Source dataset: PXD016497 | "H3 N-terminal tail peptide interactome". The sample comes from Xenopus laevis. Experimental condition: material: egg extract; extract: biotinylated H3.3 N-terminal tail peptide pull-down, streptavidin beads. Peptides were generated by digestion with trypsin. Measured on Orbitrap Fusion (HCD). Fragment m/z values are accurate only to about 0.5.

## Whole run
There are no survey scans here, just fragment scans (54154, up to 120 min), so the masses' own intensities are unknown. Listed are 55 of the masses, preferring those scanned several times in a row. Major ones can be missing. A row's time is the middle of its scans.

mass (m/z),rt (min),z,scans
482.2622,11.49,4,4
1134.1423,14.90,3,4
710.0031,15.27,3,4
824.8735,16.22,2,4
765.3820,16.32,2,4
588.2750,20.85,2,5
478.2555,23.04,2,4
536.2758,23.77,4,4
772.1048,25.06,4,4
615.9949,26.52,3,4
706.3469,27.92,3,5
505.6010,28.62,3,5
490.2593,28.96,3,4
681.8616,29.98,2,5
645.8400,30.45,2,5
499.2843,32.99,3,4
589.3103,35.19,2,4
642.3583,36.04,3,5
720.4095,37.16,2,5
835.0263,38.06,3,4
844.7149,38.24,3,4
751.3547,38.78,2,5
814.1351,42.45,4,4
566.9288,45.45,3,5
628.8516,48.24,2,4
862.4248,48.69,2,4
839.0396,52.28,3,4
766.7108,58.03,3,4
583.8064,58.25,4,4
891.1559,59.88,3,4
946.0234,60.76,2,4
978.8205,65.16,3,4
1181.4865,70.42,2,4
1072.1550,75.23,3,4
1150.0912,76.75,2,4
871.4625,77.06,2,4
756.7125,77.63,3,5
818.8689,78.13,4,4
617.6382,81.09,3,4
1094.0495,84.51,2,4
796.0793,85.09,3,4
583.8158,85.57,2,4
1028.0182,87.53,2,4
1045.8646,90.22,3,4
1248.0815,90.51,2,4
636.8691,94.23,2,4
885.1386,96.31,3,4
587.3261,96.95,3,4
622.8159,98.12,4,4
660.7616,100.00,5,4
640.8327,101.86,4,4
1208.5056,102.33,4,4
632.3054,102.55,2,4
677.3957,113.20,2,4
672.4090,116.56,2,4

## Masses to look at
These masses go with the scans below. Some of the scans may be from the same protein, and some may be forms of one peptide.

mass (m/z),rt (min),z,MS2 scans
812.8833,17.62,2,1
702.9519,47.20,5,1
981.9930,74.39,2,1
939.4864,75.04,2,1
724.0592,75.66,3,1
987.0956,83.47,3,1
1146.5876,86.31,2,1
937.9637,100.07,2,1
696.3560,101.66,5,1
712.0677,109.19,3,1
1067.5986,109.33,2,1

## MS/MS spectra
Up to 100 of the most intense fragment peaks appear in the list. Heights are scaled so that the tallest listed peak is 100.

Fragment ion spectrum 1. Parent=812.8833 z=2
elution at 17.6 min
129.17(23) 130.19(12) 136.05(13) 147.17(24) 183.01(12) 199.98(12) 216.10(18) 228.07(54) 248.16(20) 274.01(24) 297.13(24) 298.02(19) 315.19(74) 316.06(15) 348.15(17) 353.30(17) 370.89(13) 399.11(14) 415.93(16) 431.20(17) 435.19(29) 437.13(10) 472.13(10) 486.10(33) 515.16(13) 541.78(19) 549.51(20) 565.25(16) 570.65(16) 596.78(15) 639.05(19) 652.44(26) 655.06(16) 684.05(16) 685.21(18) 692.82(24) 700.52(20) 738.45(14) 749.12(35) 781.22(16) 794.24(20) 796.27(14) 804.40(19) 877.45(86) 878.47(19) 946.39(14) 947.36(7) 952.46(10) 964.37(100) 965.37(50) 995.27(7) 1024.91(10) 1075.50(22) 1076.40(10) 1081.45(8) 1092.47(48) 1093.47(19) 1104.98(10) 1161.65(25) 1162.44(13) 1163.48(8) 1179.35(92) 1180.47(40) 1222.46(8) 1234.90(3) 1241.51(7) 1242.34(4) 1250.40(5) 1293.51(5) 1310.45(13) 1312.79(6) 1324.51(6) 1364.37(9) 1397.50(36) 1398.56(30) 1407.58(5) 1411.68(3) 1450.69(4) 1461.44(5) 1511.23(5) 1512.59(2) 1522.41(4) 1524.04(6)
Ion assignments:
147.17,y1 +K
348.15,y3 +SN
435.19,y4 +S
749.12,y7 +SNL
877.45,y9 +GA
964.37,y10 +S
1092.47,y11 +Q
1179.35,y12 +S
1310.45,y13 +M
1397.50,y14 +S
228.07,b2 +LN
315.19,b3 +S
1364.37,b14
129.17,y1-H2O
1075.50,y11-NH3
1293.51,y13-NH3
297.13,b3-H2O
515.16,b5-H2O
1461.44,b15-NH3
199.98,a2
1450.69,a15
946.39,b10-NH3 or y10-H2O
878.47,y9 iso1
965.37,y10 iso1
1076.40,y11-NH3 iso1
1093.47,y11 iso1
1180.47,y12 iso1
1398.56,y14 iso1
Peptide call: LNSMSQSGASNLSSNK
Match confidence: confident, 99%
Protein: Ankyrin repeat and KH domain-containing protein 1 isoform X1 (LOC108710905, A0A1L8GXE6)

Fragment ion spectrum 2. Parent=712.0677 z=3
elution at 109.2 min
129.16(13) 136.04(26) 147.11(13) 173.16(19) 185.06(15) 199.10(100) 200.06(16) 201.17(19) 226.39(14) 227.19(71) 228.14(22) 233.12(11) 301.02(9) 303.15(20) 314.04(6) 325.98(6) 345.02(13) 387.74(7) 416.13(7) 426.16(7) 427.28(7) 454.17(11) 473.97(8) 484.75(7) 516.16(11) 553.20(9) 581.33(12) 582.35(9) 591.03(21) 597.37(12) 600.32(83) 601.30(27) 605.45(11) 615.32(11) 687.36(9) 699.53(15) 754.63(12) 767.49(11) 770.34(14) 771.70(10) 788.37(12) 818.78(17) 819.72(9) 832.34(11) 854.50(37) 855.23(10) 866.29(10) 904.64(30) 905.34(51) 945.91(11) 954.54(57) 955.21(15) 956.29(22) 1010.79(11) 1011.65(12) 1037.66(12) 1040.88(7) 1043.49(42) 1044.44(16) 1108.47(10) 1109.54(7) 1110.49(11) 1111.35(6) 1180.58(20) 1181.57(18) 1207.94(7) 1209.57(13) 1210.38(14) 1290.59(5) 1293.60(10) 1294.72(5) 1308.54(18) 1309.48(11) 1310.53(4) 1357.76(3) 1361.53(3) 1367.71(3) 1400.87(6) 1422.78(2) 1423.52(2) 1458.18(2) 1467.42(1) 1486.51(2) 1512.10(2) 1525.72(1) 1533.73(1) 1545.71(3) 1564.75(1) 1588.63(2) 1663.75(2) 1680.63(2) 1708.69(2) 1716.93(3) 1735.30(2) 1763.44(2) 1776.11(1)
Ion assignments:
147.11,y1 +K
303.15,y3 +GV
416.13,y4 +L
600.32,y6 +PS
699.53,y7 +V
770.34,y8 +A
1043.49,y10 +SW
1180.58,y11 +H
591.03,y11++
1293.60,y12 +L
754.63,y14++ +DV
818.78,y15++ +E
854.50,y16++ +A
905.34,y17++ +T
227.19,b2 +LL
427.28,b4 +VT
199.10,a2
954.54,b9 or y18++
601.30,y6 iso1
1044.44,y10 iso1
1181.57,y11 iso1
1294.72,y12 iso1
Peptide call: LLVTAEDVLHSWAVPSLGVK
Match confidence: confident, 99%
Protein: Cytochrome c oxidase subunit 2 (mt-co2, P00407)

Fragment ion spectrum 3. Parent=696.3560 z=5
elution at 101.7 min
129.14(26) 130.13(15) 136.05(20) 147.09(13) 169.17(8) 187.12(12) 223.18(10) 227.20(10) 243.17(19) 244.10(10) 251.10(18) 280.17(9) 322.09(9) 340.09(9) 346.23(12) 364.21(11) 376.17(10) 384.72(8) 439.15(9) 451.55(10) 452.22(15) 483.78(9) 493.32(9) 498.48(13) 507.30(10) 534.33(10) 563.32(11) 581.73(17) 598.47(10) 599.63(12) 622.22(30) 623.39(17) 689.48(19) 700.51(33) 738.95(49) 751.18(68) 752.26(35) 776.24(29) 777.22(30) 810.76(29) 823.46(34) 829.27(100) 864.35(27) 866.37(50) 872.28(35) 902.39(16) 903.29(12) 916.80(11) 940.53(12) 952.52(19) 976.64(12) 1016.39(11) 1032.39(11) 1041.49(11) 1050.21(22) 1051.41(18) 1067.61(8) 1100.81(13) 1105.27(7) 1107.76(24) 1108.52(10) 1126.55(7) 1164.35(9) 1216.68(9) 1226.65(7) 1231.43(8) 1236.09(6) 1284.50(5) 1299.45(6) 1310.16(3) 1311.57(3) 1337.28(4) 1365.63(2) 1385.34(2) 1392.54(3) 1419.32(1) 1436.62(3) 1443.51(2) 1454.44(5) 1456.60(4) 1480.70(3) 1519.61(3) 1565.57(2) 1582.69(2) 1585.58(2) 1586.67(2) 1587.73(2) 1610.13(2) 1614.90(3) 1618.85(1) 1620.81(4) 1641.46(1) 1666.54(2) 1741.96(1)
Ion assignments:
147.09,y1 +K
563.32,y4 +RFI
902.39,y7 +HSD
1231.43,y10 +AEE
1741.96,y14
1050.21,y17++ +ELD
700.51,y17+++
1107.76,y18++ +D
738.95,y18+++
1164.35,y19++ +L
829.27,y21+++ +GT
872.28,y22+++ +E
251.10,b2 +HL
364.21,b3 +L
493.32,b4 +E
622.22,b5 +E
751.18,b6 +E
376.17,b6++
864.35,b7 +L
1067.61,b18++
1666.54,b28++
243.17,y2-NH3
976.64,y16-H2O++
346.23,b3-H2O
1032.39,b9-H2O
1480.70,a13
1041.49,y17-NH3++ or y17-H2O++
752.26,b6 iso1
903.29,y7 iso1
Peptide call: HLLEEELEGTLDELDRLQIAEEHSDRFIK
Match confidence: confident, 99%
Protein: Hyaluronan-mediated motility receptor (RHAMM) L homeolog (hmmr.L, Q6DD84)

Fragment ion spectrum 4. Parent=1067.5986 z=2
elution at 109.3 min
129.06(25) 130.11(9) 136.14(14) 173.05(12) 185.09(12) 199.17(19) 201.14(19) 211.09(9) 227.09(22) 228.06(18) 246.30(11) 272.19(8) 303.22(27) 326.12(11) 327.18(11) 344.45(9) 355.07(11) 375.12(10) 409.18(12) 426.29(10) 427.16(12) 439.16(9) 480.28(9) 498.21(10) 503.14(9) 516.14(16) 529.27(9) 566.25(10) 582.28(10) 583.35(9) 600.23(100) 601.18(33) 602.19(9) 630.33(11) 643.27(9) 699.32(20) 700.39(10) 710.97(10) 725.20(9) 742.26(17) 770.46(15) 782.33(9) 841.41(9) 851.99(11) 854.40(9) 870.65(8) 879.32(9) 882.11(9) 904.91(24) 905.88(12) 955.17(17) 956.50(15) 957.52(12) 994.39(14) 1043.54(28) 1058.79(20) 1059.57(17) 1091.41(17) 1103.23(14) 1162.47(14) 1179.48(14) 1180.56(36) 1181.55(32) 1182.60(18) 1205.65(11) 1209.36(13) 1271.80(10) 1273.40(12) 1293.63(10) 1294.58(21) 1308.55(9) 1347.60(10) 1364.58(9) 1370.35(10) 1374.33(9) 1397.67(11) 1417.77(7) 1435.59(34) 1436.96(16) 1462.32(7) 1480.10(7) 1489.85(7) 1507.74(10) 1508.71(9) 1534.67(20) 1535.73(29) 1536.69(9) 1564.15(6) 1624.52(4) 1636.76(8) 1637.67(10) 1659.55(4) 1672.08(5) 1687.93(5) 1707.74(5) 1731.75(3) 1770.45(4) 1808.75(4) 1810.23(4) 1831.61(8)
The same neutral mass as scan 2, in a different charge state and at about the same time. Shared peaks include that scan's y6, y7, y8, y10, y11, y12, y16++ and y17++.
Ion assignments:
303.22,y3 +GVK
503.14,y5 +SL
600.23,y6 +P
699.32,y7 +V
770.46,y8 +A
956.50,y9 +W
1043.54,y10 +S
1180.56,y11 +H
1293.63,y12 +L
1507.74,y14 +DV
1636.76,y15 +E
1707.74,y16 +A
854.40,y16++
1808.75,y17 +T
904.91,y17++
227.09,b2 +LL
326.12,b3 +V
427.16,b4 +T
498.21,b5 +A
742.26,b7 +ED
841.41,b8 +V
1091.41,b10 +LH
1364.58,b12 +SW
1435.59,b13 +A
1534.67,b14 +V
129.06,y1-H2O
582.28,y6-H2O
1162.47,y11-H2O
1489.85,y14-H2O
409.18,b4-H2O
480.28,b5-H2O
1417.77,b13-H2O
601.18,y6 iso1
700.39,y7 iso1
1181.55,y11 iso1
1508.71,y14 iso1
1637.67,y15 iso1
Peptide call: LLVTAEDVLHSWAVPSLGVK
Match confidence: confident, 99%
Protein: Cytochrome c oxidase subunit 2 (mt-co2, P00407)

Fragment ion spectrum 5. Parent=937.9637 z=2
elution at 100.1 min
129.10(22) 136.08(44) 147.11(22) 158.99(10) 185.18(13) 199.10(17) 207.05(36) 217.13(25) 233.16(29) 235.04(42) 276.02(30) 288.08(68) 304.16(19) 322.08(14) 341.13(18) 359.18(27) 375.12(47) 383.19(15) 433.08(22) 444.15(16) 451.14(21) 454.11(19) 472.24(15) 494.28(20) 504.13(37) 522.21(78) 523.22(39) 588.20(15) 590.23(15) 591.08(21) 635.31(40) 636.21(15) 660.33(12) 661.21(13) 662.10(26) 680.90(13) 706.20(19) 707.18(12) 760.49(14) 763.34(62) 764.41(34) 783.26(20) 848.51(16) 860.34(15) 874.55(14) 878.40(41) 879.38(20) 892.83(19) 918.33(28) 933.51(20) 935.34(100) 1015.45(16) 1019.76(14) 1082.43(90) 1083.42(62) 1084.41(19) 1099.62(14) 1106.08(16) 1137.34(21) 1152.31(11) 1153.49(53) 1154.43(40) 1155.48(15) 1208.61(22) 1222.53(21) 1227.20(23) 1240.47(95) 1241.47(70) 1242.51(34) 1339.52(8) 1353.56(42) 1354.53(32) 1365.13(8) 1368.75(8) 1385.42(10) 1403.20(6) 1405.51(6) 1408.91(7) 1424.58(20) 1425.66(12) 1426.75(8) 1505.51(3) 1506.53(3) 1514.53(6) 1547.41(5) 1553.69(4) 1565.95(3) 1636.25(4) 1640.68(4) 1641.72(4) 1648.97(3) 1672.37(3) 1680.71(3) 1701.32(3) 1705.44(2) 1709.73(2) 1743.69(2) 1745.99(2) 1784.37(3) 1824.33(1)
Ion assignments: -
Peptide call: no reliable match

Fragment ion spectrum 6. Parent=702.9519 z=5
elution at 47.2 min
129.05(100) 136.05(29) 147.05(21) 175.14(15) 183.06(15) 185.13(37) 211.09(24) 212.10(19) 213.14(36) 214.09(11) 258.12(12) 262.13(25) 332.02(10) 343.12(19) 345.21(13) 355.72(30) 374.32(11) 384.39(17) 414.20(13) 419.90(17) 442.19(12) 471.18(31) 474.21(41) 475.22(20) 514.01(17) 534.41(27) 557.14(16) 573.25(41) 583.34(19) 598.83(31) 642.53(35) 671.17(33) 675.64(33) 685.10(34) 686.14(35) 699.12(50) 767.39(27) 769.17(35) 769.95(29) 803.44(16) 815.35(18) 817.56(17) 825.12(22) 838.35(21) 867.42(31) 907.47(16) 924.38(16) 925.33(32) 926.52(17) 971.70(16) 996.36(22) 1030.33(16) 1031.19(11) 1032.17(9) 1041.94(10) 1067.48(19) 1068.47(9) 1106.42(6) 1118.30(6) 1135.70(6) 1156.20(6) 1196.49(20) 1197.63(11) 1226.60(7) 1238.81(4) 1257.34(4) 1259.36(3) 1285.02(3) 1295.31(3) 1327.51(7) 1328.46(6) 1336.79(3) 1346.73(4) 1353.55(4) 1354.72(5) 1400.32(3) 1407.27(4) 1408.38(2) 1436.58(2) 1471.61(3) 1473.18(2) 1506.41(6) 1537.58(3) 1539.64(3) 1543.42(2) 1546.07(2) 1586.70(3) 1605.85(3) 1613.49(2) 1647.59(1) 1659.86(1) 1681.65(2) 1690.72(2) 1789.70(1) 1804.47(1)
Ion assignments:
175.14,y1 +R
345.21,y3 +VA
474.21,y4 +E
573.25,y5 +V
355.72,y6++ +H
767.39,y7 +G
384.39,y7++
838.35,y8 +A
419.90,y8++
925.33,y9 +S
996.36,y10 +A
1196.49,y12 +EA
598.83,y12++
1327.51,y13 +M
1537.58,y15 +PL
769.17,y15++
213.14,b2 +VL
583.34,b5 +LKE
867.42,b16++
1257.34,b23++
907.47,y9-H2O
185.13,a2
534.41,b10++ or y11++
1067.48,y11 or b10
699.12,prec-H2O^5
926.52,y9 iso1
1197.63,y12 iso1
1328.46,y13 iso1
Peptide call: VLLKEGANIEDHNENGHTPLMEAASAGHVEVAR picked at isotope +2
Match confidence: probable, 95%
Protein: Ankyrin repeat and KH domain-containing protein 1 isoform X1 (LOC108710905, A0A1L8GXE6)

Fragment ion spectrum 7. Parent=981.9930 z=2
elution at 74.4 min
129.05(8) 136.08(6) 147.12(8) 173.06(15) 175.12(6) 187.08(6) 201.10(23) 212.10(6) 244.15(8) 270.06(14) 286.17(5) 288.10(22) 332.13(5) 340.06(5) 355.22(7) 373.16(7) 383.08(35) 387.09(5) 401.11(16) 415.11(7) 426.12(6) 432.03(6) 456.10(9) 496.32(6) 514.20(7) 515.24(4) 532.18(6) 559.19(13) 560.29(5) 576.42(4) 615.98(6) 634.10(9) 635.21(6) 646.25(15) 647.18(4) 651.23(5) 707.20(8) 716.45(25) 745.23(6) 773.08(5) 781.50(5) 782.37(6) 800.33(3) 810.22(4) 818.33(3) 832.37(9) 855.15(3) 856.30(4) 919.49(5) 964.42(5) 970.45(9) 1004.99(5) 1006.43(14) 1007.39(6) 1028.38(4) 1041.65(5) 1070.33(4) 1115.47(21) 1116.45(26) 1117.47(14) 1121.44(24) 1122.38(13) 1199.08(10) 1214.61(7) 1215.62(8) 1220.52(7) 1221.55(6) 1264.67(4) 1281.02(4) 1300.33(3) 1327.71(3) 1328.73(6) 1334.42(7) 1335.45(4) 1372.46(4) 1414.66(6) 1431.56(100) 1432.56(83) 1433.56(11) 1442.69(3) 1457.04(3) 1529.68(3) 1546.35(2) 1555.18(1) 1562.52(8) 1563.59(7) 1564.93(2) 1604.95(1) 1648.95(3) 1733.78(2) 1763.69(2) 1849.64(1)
Ion assignments:
175.12,y1 +R
559.19,y5
646.25,y6 +S
745.23,y7 +V
832.37,y8 +S
919.49,y9 +S
1006.43,y10 +S
1121.44,y11 +D
1220.52,y12 +V
1431.56,y14 +PN
716.45,y14++
1562.52,y15 +M
201.10,b2 +TV
401.11,b4 +SL
532.18,b5 +M
1414.66,y14-NH3
383.08,b4-H2O
514.20,b5-H2O
173.06,a2
373.16,a4
270.06,b3-H2O or y2-H2O
288.10,b3 or y2
560.29,y5 iso1
647.18,y6 iso1
1007.39,y10 iso1
1122.38,y11 iso1
1221.55,y12 iso1
1432.56,y14 iso1
1563.59,y15 iso1
Peptide call: TVSLMPNVDSSSVSPSSIR
Match confidence: probable, 95%
Protein: a variant or close relative of Ankyrin repeat and KH domain-containing protein 1 isoform X1 (LOC108710905, A0A1L8GXE6)

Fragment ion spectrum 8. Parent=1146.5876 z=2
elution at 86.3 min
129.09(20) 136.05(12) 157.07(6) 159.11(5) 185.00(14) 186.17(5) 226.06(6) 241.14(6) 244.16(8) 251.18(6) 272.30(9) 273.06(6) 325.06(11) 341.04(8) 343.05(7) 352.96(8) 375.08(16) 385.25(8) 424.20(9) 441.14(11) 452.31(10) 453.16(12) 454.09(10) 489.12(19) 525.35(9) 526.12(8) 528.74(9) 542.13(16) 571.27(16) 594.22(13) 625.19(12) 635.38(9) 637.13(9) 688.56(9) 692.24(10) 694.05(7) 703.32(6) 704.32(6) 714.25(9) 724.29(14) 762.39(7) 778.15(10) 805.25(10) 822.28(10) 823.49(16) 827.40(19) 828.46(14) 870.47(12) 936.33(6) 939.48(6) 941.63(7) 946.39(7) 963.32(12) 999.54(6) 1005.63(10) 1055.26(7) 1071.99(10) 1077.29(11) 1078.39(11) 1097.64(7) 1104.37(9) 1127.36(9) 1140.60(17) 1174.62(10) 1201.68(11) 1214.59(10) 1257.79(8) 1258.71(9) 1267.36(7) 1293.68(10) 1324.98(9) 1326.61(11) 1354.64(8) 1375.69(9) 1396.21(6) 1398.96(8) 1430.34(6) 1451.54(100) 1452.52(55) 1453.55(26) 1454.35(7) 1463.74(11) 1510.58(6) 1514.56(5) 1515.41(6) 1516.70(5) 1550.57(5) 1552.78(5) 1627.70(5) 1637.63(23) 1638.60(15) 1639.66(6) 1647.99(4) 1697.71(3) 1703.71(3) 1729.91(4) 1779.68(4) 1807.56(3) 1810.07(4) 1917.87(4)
Ion assignments:
375.08,y3 +PMK
489.12,y4 +N
827.40,y8
1104.37,y10 +YN
1267.36,y11 +Y
1354.64,y12 +S
1451.54,y13 +P
1550.57,y14 +V
1637.63,y15 +S
185.00,b2 +AL
542.13,b6
1917.87,b19
129.09,y1-H2O
571.27,y5-NH3
724.29,b8-H2O
823.49,b9-H2O
157.07,a2
714.25,a8
136.05,imm(Y)
1452.52,y13 iso1
1638.60,y15 iso1
Peptide call: ALAQTGISVPSYYNPAAVNPMK
Match confidence: probable, 95%
Protein: Arginine/serine-rich coiled-coil protein 2 (rsrc2, Q7ZYR8)

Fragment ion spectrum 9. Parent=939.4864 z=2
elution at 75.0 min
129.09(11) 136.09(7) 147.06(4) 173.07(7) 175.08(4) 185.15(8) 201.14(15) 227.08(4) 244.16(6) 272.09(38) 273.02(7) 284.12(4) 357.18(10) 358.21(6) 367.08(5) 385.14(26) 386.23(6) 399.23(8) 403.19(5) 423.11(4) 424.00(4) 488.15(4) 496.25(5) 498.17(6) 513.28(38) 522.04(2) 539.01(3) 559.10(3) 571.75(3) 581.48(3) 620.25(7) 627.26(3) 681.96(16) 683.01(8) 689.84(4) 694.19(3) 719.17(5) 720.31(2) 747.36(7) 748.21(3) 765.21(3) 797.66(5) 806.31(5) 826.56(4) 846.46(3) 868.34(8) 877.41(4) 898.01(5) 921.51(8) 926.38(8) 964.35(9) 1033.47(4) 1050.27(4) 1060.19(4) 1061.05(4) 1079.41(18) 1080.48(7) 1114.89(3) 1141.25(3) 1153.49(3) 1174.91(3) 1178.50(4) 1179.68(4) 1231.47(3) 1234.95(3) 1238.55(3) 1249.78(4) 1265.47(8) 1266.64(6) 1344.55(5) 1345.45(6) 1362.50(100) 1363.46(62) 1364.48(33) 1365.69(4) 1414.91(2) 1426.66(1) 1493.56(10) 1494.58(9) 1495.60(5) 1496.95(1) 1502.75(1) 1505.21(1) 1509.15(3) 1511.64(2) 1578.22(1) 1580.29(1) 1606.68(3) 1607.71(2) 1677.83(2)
Ion assignments:
175.08,y1 +R
620.25,y6
719.17,y7 +V
806.31,y8 +S
877.41,y9 +A
964.35,y10 +S
1079.41,y11 +D
1178.50,y12 +V
1265.47,y13 +S
1362.50,y14 +P
681.96,y14++
1493.56,y15 +M
747.36,y15++
1606.68,y16 +L
201.14,b2 +TV
272.09,b3 +A
385.14,b4 +L
1344.55,y14-H2O
367.08,b4-H2O
498.17,b5-H2O
173.07,a2
244.16,a3
488.15,a5
357.18,a4 or y3-H2O
386.23,b4 iso1
720.31,y7 iso1
1080.48,y11 iso1
1266.64,y13 iso1
1363.46,y14 iso1
1494.58,y15 iso1
1607.71,y16 iso1
Peptide call: TVALMPSVDSASVSASSIR
Match confidence: confident, 99%
Protein: Ankyrin repeat and KH domain-containing protein 1 isoform X1 (LOC108710905, A0A1L8GXE6)

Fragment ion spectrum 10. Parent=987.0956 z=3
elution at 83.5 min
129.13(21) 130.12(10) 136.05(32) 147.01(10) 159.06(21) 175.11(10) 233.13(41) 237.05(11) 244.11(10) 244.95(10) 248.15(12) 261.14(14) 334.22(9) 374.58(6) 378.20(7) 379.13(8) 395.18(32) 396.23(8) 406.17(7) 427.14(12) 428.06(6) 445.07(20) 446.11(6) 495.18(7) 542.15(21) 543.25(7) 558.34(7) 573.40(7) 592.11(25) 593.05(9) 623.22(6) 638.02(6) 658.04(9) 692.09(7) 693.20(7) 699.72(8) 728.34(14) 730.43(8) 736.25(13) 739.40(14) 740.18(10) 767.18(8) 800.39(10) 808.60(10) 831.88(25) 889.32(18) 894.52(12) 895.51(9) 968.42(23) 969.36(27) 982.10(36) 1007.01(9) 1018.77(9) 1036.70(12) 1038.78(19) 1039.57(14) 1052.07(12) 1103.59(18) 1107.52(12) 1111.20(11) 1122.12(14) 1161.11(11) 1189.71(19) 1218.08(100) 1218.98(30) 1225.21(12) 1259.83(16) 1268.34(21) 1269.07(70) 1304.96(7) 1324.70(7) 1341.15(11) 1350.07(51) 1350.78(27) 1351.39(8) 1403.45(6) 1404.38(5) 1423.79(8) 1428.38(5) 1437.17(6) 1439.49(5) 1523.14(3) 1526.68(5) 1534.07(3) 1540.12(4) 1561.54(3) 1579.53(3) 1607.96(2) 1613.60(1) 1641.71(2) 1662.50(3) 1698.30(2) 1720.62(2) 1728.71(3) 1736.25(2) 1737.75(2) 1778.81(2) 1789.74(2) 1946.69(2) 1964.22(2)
Ion assignments:
175.11,y1 +R
445.07,y7++
767.18,y12++
831.88,y13++ +E
889.32,y14++ +D
982.10,y15++ +W
1038.78,y16++ +I
693.20,y16+++
1103.59,y17++ +E
1161.11,y18++ +D
1189.71,y19++ +G
1218.08,y20++ +G
1268.34,y21++ +T
1350.07,y22++ +Y
1423.79,y23++ +F
261.14,b2 +LF
1036.70,b17++
1341.15,y22-H2O++
406.17,b3-H2O
233.13,a2
968.42,a9
736.25,b7-H2O or y17+++
136.05,imm(Y)
159.06,imm(W)
Peptide call: LFYTGGDEIWDEEEEEEEEEGLRR
Match confidence: confident, 99%
Protein: LOC495227 protein (senp3.L, Q5XG28)

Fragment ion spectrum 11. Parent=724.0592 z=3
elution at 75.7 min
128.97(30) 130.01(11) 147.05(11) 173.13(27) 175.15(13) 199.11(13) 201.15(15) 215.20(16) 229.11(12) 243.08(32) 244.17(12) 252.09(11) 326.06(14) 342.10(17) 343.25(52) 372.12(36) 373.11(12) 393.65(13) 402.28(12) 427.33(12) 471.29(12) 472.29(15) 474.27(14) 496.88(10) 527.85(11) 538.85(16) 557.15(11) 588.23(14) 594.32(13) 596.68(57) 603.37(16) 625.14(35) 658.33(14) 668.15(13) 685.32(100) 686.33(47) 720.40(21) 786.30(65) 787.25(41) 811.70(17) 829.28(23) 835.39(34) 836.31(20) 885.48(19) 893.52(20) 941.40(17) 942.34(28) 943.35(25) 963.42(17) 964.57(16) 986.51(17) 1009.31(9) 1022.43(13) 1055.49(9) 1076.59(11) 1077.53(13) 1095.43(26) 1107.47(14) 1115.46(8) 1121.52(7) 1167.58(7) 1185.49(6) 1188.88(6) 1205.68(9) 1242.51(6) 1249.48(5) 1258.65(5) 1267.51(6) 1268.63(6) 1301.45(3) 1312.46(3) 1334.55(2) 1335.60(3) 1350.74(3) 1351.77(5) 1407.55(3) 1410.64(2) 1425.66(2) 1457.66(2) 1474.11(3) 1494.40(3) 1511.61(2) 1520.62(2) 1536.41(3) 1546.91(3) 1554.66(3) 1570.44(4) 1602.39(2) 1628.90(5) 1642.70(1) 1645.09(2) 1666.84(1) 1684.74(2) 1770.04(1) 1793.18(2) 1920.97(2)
Ion assignments:
147.05,y1 +K
402.28,y3 +VR
588.23,y5 +GE
685.32,y6 +P
343.25,y6++
393.65,y7++ +T
885.48,y8 +V
986.51,y9 +T
1115.46,y10 +E
229.11,b2 +[+42.0106]-AD
342.10,b3 +L
471.29,b4 +E
829.28,b7 +KET
942.34,b8 +L
1055.49,b9 +L
128.97,y1-H2O
1425.66,y13-NH3
1167.58,b10-NH3
1267.51,b11-H2O
1268.63,b11-NH3
786.30,y7 or y14++
686.33,y6 iso1
Peptide call: [+42.0106]-ADLEKETLLETVTPGEVRK
Match confidence: confident, 99%
Protein: Pseudouridylate synthase 1 homolog (pus1.S, A0A1L8HQI8)

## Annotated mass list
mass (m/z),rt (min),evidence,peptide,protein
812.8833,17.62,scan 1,LNSMSQSGASNLSSNK,Ankyrin repeat and KH domain-containing protein 1 isoform X1 (A0A1L8GXE6)
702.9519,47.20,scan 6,VLLKEGANIEDHNENGHTPLMEAASAGHVEVAR picked at isotope +2,Ankyrin repeat and KH domain-containing protein 1 isoform X1 (A0A1L8GXE6)
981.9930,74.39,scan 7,TVSLMPNVDSSSVSPSSIR,a variant or close relative of Ankyrin repeat and KH domain-containing protein 1 isoform X1 (A0A1L8GXE6)
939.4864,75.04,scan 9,TVALMPSVDSASVSASSIR,Ankyrin repeat and KH domain-containing protein 1 isoform X1 (A0A1L8GXE6)
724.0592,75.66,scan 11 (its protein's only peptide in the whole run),[+42.0106]-ADLEKETLLETVTPGEVRK,pus1.S (rests on one peptide)
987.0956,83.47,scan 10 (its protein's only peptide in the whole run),LFYTGGDEIWDEEEEEEEEEGLRR,senp3.L (rests on one peptide)
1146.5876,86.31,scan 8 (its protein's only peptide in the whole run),ALAQTGISVPSYYNPAAVNPMK,rsrc2 (rests on one peptide)
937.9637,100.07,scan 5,unlabelled,-
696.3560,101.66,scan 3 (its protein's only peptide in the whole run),HLLEEELEGTLDELDRLQIAEEHSDRFIK,hmmr.L (rests on one peptide)
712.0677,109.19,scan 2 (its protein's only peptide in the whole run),LLVTAEDVLHSWAVPSLGVK,mt-co2 (rests on one peptide)
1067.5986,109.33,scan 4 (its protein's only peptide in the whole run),LLVTAEDVLHSWAVPSLGVK,mt-co2 (rests on one peptide)

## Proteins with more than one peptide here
- Scans 1, 6, 7 and 9: 4 peptides of Ankyrin repeat and KH domain-containing protein 1 isoform X1 (LOC108710905, A0A1L8GXE6) or of its close relatives.